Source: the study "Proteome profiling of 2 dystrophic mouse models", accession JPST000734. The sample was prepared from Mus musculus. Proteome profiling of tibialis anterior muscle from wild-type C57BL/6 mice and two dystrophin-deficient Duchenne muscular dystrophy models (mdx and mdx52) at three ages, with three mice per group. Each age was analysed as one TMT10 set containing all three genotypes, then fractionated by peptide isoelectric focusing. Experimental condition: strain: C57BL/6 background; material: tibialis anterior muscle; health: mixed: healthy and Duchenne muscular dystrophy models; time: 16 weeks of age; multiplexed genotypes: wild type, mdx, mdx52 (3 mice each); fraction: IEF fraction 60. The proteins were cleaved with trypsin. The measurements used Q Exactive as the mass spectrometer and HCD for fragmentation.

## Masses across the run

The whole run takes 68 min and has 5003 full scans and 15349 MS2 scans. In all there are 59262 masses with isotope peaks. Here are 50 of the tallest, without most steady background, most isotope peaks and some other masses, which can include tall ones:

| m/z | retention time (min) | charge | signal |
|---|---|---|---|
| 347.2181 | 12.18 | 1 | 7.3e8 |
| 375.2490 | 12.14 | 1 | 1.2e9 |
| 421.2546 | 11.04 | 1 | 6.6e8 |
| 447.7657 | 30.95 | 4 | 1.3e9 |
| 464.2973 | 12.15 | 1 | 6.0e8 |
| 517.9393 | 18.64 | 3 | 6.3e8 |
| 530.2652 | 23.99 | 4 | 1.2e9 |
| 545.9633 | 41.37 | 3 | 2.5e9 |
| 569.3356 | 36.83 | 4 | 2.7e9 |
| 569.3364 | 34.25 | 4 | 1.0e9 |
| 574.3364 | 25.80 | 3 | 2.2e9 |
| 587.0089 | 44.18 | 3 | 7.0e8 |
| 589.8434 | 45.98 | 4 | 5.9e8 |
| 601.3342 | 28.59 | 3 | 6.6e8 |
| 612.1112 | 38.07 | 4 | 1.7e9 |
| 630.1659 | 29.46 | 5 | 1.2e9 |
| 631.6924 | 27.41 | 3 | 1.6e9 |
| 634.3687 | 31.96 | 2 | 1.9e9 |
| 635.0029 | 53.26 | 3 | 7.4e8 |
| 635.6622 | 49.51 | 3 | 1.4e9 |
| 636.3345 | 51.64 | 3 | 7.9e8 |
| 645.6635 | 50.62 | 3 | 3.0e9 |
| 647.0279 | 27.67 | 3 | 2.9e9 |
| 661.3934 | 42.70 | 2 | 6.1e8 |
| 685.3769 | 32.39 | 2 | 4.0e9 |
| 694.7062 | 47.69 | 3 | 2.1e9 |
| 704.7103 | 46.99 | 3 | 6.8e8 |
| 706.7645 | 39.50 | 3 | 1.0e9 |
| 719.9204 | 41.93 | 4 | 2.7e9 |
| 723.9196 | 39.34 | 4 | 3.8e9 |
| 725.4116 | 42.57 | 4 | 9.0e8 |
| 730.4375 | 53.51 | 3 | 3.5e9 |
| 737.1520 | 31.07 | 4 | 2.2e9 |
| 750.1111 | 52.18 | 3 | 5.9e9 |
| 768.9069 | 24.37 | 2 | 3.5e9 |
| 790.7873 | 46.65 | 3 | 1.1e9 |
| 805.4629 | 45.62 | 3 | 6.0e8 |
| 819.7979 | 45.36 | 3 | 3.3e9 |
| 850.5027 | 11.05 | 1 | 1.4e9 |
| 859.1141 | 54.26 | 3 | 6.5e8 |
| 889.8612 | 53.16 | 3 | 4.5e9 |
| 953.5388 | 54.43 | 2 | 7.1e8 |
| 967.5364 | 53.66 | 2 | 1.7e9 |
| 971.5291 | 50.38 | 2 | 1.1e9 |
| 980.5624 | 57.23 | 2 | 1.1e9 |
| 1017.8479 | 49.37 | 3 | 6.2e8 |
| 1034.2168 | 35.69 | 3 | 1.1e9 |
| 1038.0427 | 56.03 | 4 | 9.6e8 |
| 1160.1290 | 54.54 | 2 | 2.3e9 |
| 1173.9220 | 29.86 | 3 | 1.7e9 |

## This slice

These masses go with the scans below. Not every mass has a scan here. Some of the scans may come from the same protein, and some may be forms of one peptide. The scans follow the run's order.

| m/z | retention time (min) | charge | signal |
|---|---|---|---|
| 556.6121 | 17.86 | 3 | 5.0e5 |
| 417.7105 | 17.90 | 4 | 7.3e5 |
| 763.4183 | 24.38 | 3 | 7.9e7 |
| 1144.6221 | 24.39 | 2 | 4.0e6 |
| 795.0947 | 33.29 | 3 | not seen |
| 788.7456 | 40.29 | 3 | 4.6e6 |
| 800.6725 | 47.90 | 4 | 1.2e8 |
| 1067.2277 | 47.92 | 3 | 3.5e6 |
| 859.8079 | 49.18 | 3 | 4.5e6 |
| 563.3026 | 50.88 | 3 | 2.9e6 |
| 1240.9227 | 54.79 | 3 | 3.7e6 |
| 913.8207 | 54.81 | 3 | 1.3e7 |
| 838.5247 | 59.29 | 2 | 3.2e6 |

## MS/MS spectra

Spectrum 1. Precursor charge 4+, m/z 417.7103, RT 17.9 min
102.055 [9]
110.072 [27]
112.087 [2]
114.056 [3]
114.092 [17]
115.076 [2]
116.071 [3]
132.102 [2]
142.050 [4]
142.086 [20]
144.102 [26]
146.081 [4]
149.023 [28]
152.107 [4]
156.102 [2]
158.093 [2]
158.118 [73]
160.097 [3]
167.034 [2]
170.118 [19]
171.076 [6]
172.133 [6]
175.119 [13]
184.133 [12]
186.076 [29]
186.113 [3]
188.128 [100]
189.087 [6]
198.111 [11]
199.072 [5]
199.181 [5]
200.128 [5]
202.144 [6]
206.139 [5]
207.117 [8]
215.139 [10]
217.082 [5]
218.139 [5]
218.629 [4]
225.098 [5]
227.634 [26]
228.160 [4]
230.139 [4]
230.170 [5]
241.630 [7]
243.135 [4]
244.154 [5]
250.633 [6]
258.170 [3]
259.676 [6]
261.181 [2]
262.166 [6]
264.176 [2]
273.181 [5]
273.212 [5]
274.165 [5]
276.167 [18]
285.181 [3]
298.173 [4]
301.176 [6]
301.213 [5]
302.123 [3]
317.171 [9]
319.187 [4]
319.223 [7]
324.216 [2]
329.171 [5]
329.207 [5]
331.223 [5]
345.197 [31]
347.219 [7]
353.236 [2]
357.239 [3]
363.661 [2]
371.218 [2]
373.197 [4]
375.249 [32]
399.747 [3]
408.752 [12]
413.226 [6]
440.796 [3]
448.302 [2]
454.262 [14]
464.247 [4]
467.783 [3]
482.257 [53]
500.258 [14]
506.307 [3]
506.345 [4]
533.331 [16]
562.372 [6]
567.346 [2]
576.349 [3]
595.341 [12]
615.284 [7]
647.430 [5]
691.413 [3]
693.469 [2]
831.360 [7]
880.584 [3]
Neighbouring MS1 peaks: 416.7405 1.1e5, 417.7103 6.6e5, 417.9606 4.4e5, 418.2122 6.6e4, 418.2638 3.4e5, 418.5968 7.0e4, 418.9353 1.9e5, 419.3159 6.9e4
Proposed peptides:
* [+229.1629]-DHLLESEDSHTR, 99%
Protein: Thyroid hormone receptor interactor 11 (Trip11, B2RY51)
Ions assigned: 102.055 -> imm. E | 110.072 -> imm. H | 112.087 -> imm. R-NH3 | 158.093 -> y(1)-NH3+ | 175.119 -> y(1)+ | 198.111 -> y(3)-H2O++ | 207.117 -> y(3)++ | 230.170 -> intact tag | 241.630 -> b(2)++ | 250.633 -> y(4)++ | 276.167 -> y(2)+ | 298.173 -> b(3)++ | 345.197 -> b(1)+ | 363.661 -> y(6)-H2O++ | 413.226 -> y(3)+ | 454.262 -> a(2)+ | 464.247 -> b(2)-H2O+ | 482.257 -> b(2)+ | 500.258 -> y(4)+ | 567.346 -> a(3)+ | 595.341 -> b(3)+ | 615.284 -> y(5)+ | 831.360 -> y(7)+

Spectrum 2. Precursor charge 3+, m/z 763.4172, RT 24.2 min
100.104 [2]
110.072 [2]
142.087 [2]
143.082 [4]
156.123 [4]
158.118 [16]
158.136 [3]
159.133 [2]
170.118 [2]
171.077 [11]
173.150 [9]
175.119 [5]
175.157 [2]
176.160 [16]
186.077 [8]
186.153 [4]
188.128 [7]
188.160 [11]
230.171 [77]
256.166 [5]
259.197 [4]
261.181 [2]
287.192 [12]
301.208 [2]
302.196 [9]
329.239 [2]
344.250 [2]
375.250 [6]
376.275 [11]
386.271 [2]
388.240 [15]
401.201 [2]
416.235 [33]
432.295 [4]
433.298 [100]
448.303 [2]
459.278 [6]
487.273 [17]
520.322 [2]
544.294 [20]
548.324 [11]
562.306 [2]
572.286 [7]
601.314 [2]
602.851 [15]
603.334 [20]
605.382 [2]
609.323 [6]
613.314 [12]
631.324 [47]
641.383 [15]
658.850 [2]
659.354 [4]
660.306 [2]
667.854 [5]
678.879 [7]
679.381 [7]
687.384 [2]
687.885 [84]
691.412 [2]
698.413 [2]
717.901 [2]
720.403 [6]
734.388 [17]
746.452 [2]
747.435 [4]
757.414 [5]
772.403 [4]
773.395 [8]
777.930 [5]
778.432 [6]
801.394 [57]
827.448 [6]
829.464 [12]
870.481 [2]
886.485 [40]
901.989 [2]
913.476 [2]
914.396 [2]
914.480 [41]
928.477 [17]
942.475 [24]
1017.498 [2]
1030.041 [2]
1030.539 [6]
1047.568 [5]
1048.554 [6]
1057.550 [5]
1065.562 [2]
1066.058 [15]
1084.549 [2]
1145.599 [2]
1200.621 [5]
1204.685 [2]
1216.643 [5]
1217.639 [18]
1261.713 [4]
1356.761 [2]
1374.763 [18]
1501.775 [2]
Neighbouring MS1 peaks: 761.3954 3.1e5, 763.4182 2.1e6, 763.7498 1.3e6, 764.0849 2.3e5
Proposed peptides:
* [+229.1629]-GEAGSP[+15.9949]GIP[+15.9949]GP[+15.9949]K[+229.1629]GEDGK[+229.1629], 75%
* another sequence or form, 25%
Protein: Collagen alpha-1(III) chain (Col3a1, P08121), if the peptide is right
Ions assigned: 143.082 -> int. P[+15.9949]G-CO | 171.077 -> int. P[+15.9949]G | 230.171 -> intact tag | 259.197 -> a(1)+ | 287.192 -> b(1)+ | 376.275 -> y(1)+ | 388.240 -> a(2)+ | 416.235 -> b(2)+ | 433.298 -> y(2)+ | 459.278 -> a(3)+ | 487.273 -> b(3)+ | 544.294 -> b(4)+ | 548.324 -> y(3)+ | 602.851 -> y(7)++ | 603.334 -> a(5)+ | 613.314 -> b(5)-H2O+ | 631.324 -> b(5)+ | 641.383 -> int. P[+15.9949]GP[+15.9949]K[+229.1629] | 659.354 -> y(4)-H2O+ | 678.879 -> y(9)-H2O++ | 679.381 -> y(9)-H2O++ isotope | 687.885 -> y(9)++ | 734.388 -> y(5)+ | 757.414 -> prec-H2O+++ | 772.403 -> int. P[+15.9949]K[+229.1629]GED | 773.395 -> a(7)+ | 777.930 -> b(12)++ | 778.432 -> b(12)++ isotope | 801.394 -> b(7)+ | 827.448 -> int. P[+15.9949]GP[+15.9949]K[+229.1629]GE | 829.464 -> y(12)++ | 886.485 -> a(8)+ | 914.480 -> b(8)+ | 928.477 -> b(15)++ | 1084.549 -> b(10)+ | 1204.685 -> y(7)+ | 1261.713 -> y(8)+ | 1356.761 -> y(9)-H2O+ | 1374.763 -> y(9)+

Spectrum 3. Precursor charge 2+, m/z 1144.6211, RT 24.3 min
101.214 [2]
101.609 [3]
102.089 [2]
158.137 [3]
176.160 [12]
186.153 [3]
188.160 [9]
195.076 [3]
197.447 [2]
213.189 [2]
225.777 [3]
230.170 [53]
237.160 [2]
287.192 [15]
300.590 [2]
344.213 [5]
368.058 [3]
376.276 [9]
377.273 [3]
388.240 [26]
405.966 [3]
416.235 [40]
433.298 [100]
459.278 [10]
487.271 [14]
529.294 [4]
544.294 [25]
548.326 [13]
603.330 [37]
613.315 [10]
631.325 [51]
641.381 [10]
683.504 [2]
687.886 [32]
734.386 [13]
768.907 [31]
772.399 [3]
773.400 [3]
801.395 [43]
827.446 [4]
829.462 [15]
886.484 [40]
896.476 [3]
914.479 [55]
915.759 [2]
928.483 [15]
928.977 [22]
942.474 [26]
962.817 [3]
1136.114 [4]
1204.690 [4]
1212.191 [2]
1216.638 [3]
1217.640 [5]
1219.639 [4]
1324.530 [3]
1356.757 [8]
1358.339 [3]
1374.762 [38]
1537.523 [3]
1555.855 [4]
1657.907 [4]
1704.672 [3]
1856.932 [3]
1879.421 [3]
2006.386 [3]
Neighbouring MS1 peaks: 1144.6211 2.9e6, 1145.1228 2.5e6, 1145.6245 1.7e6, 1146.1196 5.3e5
Proposed peptides:
* [+229.1629]-GEAGSP[+15.9949]GIP[+15.9949]GP[+15.9949]K[+229.1629]GEDGK[+229.1629], 75%
* another sequence or form, 25%
Protein: Collagen alpha-1(III) chain (Col3a1, P08121), if the peptide is right
Ions assigned: 230.170 -> intact tag | 287.192 -> b(1)+ | 376.276 -> y(1)+ | 388.240 -> a(2)+ | 416.235 -> b(2)+ | 433.298 -> y(2)+ | 459.278 -> a(3)+ | 487.271 -> b(3)+ | 544.294 -> b(4)+ | 548.326 -> y(3)+ | 603.330 -> a(5)+ | 613.315 -> b(5)-H2O+ | 631.325 -> b(5)+ | 641.381 -> int. P[+15.9949]GP[+15.9949]K[+229.1629] | 687.886 -> y(9)++ | 734.386 -> y(5)+ | 773.400 -> a(7)+ | 801.395 -> b(7)+ | 827.446 -> int. P[+15.9949]GP[+15.9949]K[+229.1629]GE | 829.462 -> y(12)++ | 886.484 -> a(8)+ | 896.476 -> b(8)-H2O+ | 914.479 -> b(8)+ | 928.483 -> b(15)++ | 928.977 -> b(15)++ isotope | 1136.114 -> prec-NH3++ | 1204.690 -> y(7)+ | 1356.757 -> y(9)-H2O+ | 1374.762 -> y(9)+ | 1657.907 -> y(12)+

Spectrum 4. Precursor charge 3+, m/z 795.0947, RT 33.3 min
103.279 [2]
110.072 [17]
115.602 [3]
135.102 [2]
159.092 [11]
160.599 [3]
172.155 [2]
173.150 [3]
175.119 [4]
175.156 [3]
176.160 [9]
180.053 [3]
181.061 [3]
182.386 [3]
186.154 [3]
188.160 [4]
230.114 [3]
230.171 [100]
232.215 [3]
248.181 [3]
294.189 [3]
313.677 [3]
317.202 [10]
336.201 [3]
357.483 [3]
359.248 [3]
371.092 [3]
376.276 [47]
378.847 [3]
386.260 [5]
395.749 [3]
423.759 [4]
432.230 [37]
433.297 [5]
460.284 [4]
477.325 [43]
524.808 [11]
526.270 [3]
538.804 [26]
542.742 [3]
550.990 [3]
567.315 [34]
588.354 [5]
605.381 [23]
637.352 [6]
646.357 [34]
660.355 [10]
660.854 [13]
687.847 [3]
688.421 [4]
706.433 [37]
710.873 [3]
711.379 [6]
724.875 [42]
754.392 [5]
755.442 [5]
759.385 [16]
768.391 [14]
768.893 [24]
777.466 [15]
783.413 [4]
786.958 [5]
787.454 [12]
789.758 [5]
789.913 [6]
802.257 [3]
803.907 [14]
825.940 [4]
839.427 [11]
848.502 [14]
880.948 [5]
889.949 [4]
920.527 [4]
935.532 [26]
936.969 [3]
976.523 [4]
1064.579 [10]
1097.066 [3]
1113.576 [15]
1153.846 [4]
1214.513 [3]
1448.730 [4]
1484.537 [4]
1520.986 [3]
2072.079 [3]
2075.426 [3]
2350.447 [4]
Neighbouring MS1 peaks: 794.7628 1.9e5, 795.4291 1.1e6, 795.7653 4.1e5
Proposed peptides:
* [+229.1629]-SDK[+229.1629]GTEGWESAATQTK[+229.1629], 99%
Protein: Trinucleotide repeat-containing gene 6B protein (Tnrc6b, Q8BKI2)
Ions assigned: 159.092 -> imm. W | 230.114 -> int. TQ | 230.171 -> intact tag | 294.189 -> y(3)-H2O++ | 317.202 -> b(1)+ | 359.248 -> y(1)-NH3+ | 376.276 -> y(1)+ | 423.759 -> b(4)++ | 432.230 -> b(2)+ | 477.325 -> y(2)+ | 538.804 -> b(6)++ | 567.315 -> b(7)++ | 588.354 -> y(3)-NH3+ | 605.381 -> y(3)+ | 660.355 -> b(8)++ | 660.854 -> b(8)++ isotope | 688.421 -> y(4)-H2O+ | 706.433 -> y(4)+ | 724.875 -> b(9)++ | 759.385 -> b(10)-H2O++ | 768.391 -> b(10)++ | 768.893 -> b(10)++ isotope | 777.466 -> y(5)+ | 803.907 -> b(11)++ | 839.427 -> b(12)++ | 848.502 -> y(6)+ | 880.948 -> b(13)-H2O++ | 889.949 -> b(13)++ | 935.532 -> y(7)+ | 976.523 -> y(14)++ | 1064.579 -> y(8)+ | 1448.730 -> b(9)+

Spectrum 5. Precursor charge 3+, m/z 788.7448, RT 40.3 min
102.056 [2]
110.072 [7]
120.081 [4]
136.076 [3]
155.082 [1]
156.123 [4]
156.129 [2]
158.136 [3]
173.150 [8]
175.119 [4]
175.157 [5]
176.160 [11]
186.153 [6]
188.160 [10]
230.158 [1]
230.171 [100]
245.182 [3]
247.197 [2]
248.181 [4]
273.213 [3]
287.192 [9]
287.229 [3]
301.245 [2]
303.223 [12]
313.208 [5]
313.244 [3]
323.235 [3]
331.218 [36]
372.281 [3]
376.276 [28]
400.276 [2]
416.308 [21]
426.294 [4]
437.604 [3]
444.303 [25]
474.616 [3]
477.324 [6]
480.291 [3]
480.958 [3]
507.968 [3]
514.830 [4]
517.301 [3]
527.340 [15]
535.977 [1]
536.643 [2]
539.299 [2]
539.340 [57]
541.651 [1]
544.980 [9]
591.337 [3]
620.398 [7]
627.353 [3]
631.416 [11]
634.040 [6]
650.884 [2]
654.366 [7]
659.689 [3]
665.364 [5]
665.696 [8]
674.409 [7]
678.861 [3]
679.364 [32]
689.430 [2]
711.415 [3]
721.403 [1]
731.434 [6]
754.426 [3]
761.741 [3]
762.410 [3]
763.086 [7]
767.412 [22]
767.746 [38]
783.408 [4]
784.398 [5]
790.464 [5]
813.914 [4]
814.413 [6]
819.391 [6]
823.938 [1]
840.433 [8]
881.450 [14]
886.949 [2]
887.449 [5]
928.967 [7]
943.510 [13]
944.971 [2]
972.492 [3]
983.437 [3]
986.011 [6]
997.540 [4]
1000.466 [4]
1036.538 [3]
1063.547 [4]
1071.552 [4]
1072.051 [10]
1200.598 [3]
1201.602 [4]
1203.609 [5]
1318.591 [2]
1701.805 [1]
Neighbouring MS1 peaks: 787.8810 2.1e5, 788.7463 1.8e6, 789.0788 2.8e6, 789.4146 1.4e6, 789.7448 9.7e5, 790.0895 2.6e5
Proposed peptides:
* [+229.1629]-TIM[+15.9949]FGPDK[+229.1629]C[+57.0215]GEDYK[+229.1629], 99%
Protein: Calnexin (Canx, P35564) (or a close relative)
Ions assigned: 102.056 -> imm. E | 120.081 -> imm. F | 136.076 -> imm. Y | 230.171 -> intact tag | 303.223 -> a(1)+ | 331.218 -> b(1)+ | 376.276 -> y(1)+ | 416.308 -> a(2)+ | 426.294 -> b(2)-H2O+ | 444.303 -> b(2)+ | 527.340 -> b(3)-CH4SO+ | 539.340 -> y(2)+ | 591.337 -> b(3)+ | 654.366 -> y(3)+ | 674.409 -> b(4)-CH4SO+ | 679.364 -> y(7)++ | 731.434 -> b(5)-CH4SO+ | 767.412 -> prec-CH4SO+++ | 767.746 -> prec-CH4SO+++ isotope | 783.408 -> y(4)+ | 813.914 -> y(10)++ | 814.413 -> y(10)++ isotope | 840.433 -> y(5)+ | 887.449 -> y(11)++ | 943.510 -> b(7)-CH4SO+ | 983.437 -> y(6)-NH3+ | 1000.466 -> y(6)+

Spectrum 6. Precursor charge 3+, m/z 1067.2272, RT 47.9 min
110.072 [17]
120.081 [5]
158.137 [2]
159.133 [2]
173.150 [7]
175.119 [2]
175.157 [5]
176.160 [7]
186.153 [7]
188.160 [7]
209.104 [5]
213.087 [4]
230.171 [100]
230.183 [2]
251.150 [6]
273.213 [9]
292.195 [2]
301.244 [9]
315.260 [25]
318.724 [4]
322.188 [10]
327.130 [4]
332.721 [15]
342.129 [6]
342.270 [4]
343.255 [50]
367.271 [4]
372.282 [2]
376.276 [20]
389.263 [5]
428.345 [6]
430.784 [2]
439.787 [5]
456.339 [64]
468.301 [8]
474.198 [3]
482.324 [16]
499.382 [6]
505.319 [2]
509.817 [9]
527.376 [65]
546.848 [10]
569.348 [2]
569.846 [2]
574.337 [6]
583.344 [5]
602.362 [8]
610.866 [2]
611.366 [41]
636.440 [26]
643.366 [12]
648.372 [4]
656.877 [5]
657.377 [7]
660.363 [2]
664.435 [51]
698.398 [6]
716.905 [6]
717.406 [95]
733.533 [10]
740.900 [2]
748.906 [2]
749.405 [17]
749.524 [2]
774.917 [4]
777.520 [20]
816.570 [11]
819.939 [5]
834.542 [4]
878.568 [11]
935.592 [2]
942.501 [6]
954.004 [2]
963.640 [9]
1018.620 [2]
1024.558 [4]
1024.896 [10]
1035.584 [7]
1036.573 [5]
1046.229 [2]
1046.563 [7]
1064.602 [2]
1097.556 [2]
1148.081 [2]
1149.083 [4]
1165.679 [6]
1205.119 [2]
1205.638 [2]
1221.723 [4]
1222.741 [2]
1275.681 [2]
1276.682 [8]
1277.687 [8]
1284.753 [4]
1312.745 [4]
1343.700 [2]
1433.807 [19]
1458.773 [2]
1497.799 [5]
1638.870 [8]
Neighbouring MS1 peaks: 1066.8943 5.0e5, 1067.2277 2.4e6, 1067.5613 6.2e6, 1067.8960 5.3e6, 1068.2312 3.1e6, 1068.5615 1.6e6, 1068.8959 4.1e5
Proposed peptides:
* [+229.1629]-ILAHLTGTEFM[+15.9949]QDPDEEFM[+15.9949]K[+229.1629]K[+229.1629], 99%
Protein: PDZ and LIM domain protein 7 (Pdlim7, Q3TJD7)
Ions assigned: 110.072 -> imm. H | 120.081 -> imm. F | 209.104 -> int. AH | 213.087 -> int. DP | 230.171 -> intact tag | 251.150 -> int. HL | 315.260 -> a(1)+ | 322.188 -> int. LAH | 332.721 -> b(4)++ | 342.129 -> int. PDE | 343.255 -> b(1)+ | 367.271 -> y(2)++ | 376.276 -> y(1)+ | 389.263 -> b(5)++ | 428.345 -> a(2)+ | 430.784 -> b(6)-H2O++ | 439.787 -> b(6)++ | 456.339 -> b(2)+ | 468.301 -> b(7)++ | 499.382 -> a(3)+ | 509.817 -> b(8)-H2O++ | 527.376 -> b(3)+ | 574.337 -> b(9)-H2O++ | 583.344 -> b(9)++ | 611.366 -> y(6)-CH4SO++ | 636.440 -> a(4)+ | 643.366 -> y(6)++ | 656.877 -> b(10)++ | 657.377 -> b(10)++ isotope | 664.435 -> b(4)+ | 717.406 -> y(8)-CH4SO++ | 733.533 -> y(2)+ | 740.900 -> y(8)-NH3++ | 749.405 -> y(8)++ | 749.524 -> a(5)+ | 777.520 -> b(5)+ | 816.570 -> y(3)-CH4SO+ | 878.568 -> b(6)+ | 935.592 -> b(7)+ | 963.640 -> y(4)-CH4SO+ | 1018.620 -> b(8)-H2O+ | 1165.679 -> b(9)+ | 1221.723 -> y(6)-CH4SO+ | 1284.753 -> a(10)+ | 1312.745 -> b(10)+ | 1433.807 -> y(8)-CH4SO+ | 1497.799 -> y(8)+ | 1638.870 -> b(13)-CH4SO+

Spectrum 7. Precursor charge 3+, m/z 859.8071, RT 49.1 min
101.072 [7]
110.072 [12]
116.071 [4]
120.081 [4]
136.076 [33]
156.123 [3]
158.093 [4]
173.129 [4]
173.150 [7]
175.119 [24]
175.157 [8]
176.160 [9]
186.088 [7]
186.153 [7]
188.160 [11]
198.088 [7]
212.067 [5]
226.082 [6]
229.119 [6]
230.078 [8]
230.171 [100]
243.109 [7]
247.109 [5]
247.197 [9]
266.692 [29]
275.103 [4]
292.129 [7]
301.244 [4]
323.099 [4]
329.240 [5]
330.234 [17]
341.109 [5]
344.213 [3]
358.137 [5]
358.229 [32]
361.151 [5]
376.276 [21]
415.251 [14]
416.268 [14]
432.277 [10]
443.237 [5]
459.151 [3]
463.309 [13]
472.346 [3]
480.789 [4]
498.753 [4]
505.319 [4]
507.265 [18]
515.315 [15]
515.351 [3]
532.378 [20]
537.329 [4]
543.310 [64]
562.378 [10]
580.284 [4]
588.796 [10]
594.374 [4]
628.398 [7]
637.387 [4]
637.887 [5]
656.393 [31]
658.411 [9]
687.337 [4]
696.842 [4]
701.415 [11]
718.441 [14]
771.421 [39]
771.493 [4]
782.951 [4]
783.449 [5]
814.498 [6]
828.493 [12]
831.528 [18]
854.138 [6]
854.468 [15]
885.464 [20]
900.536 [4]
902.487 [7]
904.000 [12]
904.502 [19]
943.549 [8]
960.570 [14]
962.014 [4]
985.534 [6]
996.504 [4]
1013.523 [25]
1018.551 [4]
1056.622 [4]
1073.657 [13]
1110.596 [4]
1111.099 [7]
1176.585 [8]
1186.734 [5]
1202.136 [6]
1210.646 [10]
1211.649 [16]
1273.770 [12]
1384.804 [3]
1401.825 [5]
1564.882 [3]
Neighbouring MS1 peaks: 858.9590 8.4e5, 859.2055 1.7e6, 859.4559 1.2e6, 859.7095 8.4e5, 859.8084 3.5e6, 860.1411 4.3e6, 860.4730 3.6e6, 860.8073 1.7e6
Proposed peptides:
* [+229.1629]-QGQIDNQYQSLLELGEK[+229.1629]R, 99%
Protein: a variant or close relative of Spectrin alpha chain, non-erythrocytic 1 (Sptan1, P16546)
Ions assigned: 101.072 -> imm. Q | 136.076 -> imm. Y | 158.093 -> y(1)-NH3+ | 175.119 -> y(1)+ | 186.088 -> int. GQ | 229.119 -> int. ID | 230.078 -> int. DN | 230.171 -> intact tag | 243.109 -> int. NQ | 266.692 -> y(2)++ | 292.129 -> int. QY | 330.234 -> a(1)+ | 358.137 -> int. DNQ | 358.229 -> b(1)+ | 415.251 -> b(2)+ | 416.268 -> y(5)++ | 480.789 -> y(6)++ | 515.315 -> a(3)+ | 515.351 -> y(2)-NH3+ | 532.378 -> y(2)+ | 537.329 -> y(7)++ | 543.310 -> b(3)+ | 628.398 -> a(4)+ | 637.387 -> y(9)++ | 637.887 -> y(9)++ isotope | 656.393 -> b(4)+ | 701.415 -> y(10)++ | 718.441 -> y(4)+ | 771.421 -> b(5)+ | 782.951 -> y(11)++ | 783.449 -> y(11)++ isotope | 814.498 -> y(5)-NH3+ | 831.528 -> y(5)+ | 854.138 -> prec-NH3+++ | 854.468 -> prec-NH3+++ isotope | 885.464 -> b(6)+ | 904.000 -> y(13)++ | 904.502 -> y(13)++ isotope | 943.549 -> y(6)-NH3+ | 960.570 -> y(6)+ | 985.534 -> a(7)+ | 996.504 -> b(7)-NH3+ | 1013.523 -> b(7)+ | 1056.622 -> y(7)-NH3+ | 1073.657 -> y(7)+ | 1110.596 -> y(17)++ | 1111.099 -> y(17)++ isotope | 1176.585 -> b(8)+ | 1186.734 -> y(8)+ | 1273.770 -> y(9)+ | 1384.804 -> y(10)-NH3+ | 1401.825 -> y(10)+ | 1564.882 -> y(11)+

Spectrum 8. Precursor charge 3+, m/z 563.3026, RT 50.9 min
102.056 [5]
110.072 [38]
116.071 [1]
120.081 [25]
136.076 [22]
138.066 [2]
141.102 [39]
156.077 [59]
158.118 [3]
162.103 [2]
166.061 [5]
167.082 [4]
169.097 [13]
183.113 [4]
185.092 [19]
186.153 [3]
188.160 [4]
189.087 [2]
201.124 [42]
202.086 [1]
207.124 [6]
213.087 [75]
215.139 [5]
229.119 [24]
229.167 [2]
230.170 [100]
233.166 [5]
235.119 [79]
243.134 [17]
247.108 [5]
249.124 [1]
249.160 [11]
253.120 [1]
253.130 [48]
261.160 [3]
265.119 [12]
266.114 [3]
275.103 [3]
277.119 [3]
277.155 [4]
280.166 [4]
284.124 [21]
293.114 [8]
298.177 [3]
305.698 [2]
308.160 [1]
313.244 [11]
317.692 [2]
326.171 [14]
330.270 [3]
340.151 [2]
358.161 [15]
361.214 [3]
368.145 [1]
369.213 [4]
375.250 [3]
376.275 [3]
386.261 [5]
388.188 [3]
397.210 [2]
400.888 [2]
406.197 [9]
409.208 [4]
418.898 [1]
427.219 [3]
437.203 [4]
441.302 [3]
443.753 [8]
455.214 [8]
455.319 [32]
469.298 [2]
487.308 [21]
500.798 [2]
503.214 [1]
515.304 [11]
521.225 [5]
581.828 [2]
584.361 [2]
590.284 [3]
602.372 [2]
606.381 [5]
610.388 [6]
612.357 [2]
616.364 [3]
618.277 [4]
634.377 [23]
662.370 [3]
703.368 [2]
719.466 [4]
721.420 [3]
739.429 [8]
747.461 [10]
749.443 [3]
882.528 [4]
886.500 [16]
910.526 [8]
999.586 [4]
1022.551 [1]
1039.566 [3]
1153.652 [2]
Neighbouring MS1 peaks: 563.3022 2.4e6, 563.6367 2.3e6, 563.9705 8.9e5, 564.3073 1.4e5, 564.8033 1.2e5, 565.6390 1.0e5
Proposed peptides:
* APDLEYLFEK[+229.1629]PH, 99%
Protein: Succinate dehydrogenase assembly factor 2, mitochondrial (Sdhaf2, Q8C6I2)
Ions assigned: 102.056 -> imm. E | 110.072 -> imm. H | 120.081 -> imm. F | 136.076 -> imm. Y | 138.066 -> y(1)-H2O+ | 141.102 -> a(2)+ | 156.077 -> y(1)+ | 169.097 -> b(2)+ | 230.170 -> intact tag | 235.119 -> y(2)-H2O+ | 253.130 -> y(2)+ | 266.114 -> b(3)-H2O+ | 284.124 -> b(3)+ | 305.698 -> y(3)++ | 326.171 -> int. PDL | 340.151 -> int. DLE-H2O | 358.161 -> int. DLE | 361.214 -> y(4)-H2O++ | 369.213 -> a(4)+ | 388.188 -> int. LEY-H2O | 397.210 -> b(4)+ | 406.197 -> int. LEY | 443.753 -> y(5)++ | 455.214 -> int. PDLE | 521.225 -> int. DLEY | 581.828 -> y(7)++ | 584.361 -> int. EK[+229.1629]P | 610.388 -> y(3)+ | 616.364 -> int. FEK[+229.1629]-H2O | 618.277 -> int. PDLEY | 634.377 -> int. FEK[+229.1629] | 721.420 -> y(4)-H2O+ | 739.429 -> y(4)+ | 747.461 -> int. LFEK[+229.1629] | 886.500 -> y(5)+ | 999.586 -> y(6)+

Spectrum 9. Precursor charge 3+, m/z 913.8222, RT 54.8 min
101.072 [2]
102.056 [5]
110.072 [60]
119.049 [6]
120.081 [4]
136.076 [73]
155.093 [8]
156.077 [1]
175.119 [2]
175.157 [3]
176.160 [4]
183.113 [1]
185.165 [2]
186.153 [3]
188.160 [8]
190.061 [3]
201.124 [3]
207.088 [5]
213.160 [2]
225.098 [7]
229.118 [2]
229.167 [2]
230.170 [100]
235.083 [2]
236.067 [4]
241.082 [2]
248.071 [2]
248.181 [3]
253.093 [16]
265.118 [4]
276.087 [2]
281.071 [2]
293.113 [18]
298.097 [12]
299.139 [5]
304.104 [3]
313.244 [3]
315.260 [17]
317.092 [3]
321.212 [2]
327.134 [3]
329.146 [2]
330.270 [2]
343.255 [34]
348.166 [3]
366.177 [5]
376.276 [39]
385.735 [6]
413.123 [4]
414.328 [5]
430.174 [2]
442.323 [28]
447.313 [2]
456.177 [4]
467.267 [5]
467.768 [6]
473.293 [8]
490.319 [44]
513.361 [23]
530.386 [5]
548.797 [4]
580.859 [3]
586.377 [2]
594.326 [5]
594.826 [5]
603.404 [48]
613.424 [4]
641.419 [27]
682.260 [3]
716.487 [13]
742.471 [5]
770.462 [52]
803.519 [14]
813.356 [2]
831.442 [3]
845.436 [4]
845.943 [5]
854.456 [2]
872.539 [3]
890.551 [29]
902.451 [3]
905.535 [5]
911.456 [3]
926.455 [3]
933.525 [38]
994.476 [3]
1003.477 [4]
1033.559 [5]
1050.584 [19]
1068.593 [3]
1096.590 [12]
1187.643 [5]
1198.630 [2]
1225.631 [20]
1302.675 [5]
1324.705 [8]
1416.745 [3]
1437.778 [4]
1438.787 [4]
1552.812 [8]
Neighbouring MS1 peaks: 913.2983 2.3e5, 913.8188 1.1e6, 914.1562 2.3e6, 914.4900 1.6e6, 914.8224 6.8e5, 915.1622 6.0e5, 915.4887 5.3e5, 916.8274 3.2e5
Proposed peptides:
* [+229.1629]-LVAQEYYEVLDHC[+57.0215]SSILNK[+229.1629], 99%
Protein: AH receptor-interacting protein (Aip, O08915)
Ions assigned: 101.072 -> imm. Q | 102.056 -> imm. E | 110.072 -> imm. H | 136.076 -> imm. Y | 183.113 -> int. SI-H2O | 185.165 -> int. VL-CO | 201.124 -> int. SI | 213.160 -> int. VL | 225.098 -> int. DH-CO | 229.118 -> int. EV | 230.170 -> intact tag | 248.071 -> int. C[+57.0215]S | 253.093 -> int. DH | 265.118 -> int. EY-CO | 293.113 -> int. EY | 298.097 -> int. HC[+57.0215] | 299.139 -> int. YY-CO | 315.260 -> a(1)+ | 327.134 -> int. YY | 329.146 -> int. AQE | 343.255 -> b(1)+ | 366.177 -> int. LDH | 376.276 -> y(1)+ | 413.123 -> int. DHC[+57.0215] | 414.328 -> a(2)+ | 442.323 -> b(2)+ | 456.177 -> int. EYY | 473.293 -> y(2)-NH3+ | 490.319 -> y(2)+ | 513.361 -> b(3)+ | 586.377 -> y(3)-NH3+ | 594.326 -> y(8)++ | 594.826 -> y(8)++ isotope | 603.404 -> y(3)+ | 613.424 -> a(4)+ | 641.419 -> b(4)+ | 716.487 -> y(4)+ | 742.471 -> a(5)+ | 770.462 -> b(5)+ | 803.519 -> y(5)+ | 845.436 -> b(12)++ | 845.943 -> b(12)++ isotope | 872.539 -> y(6)-H2O+ | 890.551 -> y(6)+ | 905.535 -> a(6)+ | 933.525 -> b(6)+ | 1003.477 -> b(15)-H2O++ | 1033.559 -> y(7)-NH3+ | 1050.584 -> y(7)+ | 1068.593 -> a(7)+ | 1096.590 -> b(7)+ | 1187.643 -> y(8)+ | 1225.631 -> b(8)+ | 1302.675 -> y(9)+ | 1324.705 -> b(9)+ | 1437.778 -> b(10)+ | 1438.787 -> b(10)+ isotope | 1552.812 -> b(11)+

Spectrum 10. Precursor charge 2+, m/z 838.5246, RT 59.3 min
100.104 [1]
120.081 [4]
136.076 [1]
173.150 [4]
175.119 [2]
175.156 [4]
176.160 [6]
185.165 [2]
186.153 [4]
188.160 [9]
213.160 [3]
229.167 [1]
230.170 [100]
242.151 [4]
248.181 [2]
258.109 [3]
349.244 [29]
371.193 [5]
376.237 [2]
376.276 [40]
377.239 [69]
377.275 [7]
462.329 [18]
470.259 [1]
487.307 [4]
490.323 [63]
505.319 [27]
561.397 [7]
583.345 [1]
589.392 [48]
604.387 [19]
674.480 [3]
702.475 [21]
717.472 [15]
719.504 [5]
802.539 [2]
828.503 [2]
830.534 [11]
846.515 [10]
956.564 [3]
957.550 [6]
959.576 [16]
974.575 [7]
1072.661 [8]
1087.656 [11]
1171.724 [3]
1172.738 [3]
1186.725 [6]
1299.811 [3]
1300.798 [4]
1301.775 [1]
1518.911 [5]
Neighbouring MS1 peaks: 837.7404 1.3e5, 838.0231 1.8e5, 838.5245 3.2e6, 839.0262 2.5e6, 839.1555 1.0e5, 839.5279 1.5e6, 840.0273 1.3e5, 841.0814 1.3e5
Proposed peptides:
* [+229.1629]-FIVLQELVEK[+229.1629], 99%
Protein: U3 small nucleolar RNA-associated protein 15 homolog (Utp15, Q8C7V3)
Ions assigned: 120.081 -> imm. F | 185.165 -> int. IV-CO | 213.160 -> int. IV | 230.170 -> intact tag | 242.151 -> int. LQ | 258.109 -> int. QE | 349.244 -> a(1)+ | 371.193 -> int. LQE | 376.276 -> y(1)+ | 377.239 -> b(1)+ | 462.329 -> a(2)+ | 470.259 -> int. VLQE | 487.307 -> y(2)-H2O+ | 490.323 -> b(2)+ | 505.319 -> y(2)+ | 561.397 -> a(3)+ | 589.392 -> b(3)+ | 604.387 -> y(3)+ | 674.480 -> a(4)+ | 702.475 -> b(4)+ | 717.472 -> y(4)+ | 802.539 -> a(5)+ | 828.503 -> y(5)-H2O+ | 830.534 -> b(5)+ | 846.515 -> y(5)+ | 956.564 -> y(6)-H2O+ | 957.550 -> y(6)-NH3+ | 959.576 -> b(6)+ | 974.575 -> y(6)+ | 1072.661 -> b(7)+ | 1087.656 -> y(7)+ | 1171.724 -> b(8)+ | 1186.725 -> y(8)+ | 1299.811 -> y(9)+

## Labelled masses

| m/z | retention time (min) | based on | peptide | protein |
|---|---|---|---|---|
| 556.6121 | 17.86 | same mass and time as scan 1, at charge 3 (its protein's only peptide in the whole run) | [+229.1629]-DHLLESEDSHTR | Trip11 (rests on one peptide) |
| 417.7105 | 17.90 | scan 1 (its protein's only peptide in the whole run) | [+229.1629]-DHLLESEDSHTR | Trip11 (rests on one peptide) |
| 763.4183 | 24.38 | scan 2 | [+229.1629]-GEAGSP[+15.9949]GIP[+15.9949]GP[+15.9949]K[+229.1629]GEDGK[+229.1629] (uncertain) | Col3a1, if the peptide is right |
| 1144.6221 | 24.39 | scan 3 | [+229.1629]-GEAGSP[+15.9949]GIP[+15.9949]GP[+15.9949]K[+229.1629]GEDGK[+229.1629] (uncertain) | Col3a1, if the peptide is right |
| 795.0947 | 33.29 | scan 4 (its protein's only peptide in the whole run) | [+229.1629]-SDK[+229.1629]GTEGWESAATQTK[+229.1629] | Tnrc6b (rests on one peptide) |
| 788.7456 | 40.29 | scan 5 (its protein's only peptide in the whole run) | [+229.1629]-TIM[+15.9949]FGPDK[+229.1629]C[+57.0215]GEDYK[+229.1629] | Canx (or a close relative) (rests on one peptide) |
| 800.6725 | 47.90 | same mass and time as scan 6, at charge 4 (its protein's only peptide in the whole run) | [+229.1629]-ILAHLTGTEFM[+15.9949]QDPDEEFM[+15.9949]K[+229.1629]K[+229.1629] | Pdlim7 (rests on one peptide) |
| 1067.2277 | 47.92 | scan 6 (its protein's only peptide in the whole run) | [+229.1629]-ILAHLTGTEFM[+15.9949]QDPDEEFM[+15.9949]K[+229.1629]K[+229.1629] | Pdlim7 (rests on one peptide) |
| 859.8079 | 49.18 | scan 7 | [+229.1629]-QGQIDNQYQSLLELGEK[+229.1629]R | a variant or close relative of Sptan1 |
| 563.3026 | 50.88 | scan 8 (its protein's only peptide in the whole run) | APDLEYLFEK[+229.1629]PH | Sdhaf2 (rests on one peptide) |
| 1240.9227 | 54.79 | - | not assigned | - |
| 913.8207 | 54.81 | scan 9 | [+229.1629]-LVAQEYYEVLDHC[+57.0215]SSILNK[+229.1629] | Aip |
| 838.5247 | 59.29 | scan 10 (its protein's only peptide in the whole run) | [+229.1629]-FIVLQELVEK[+229.1629] | Utp15 (rests on one peptide) |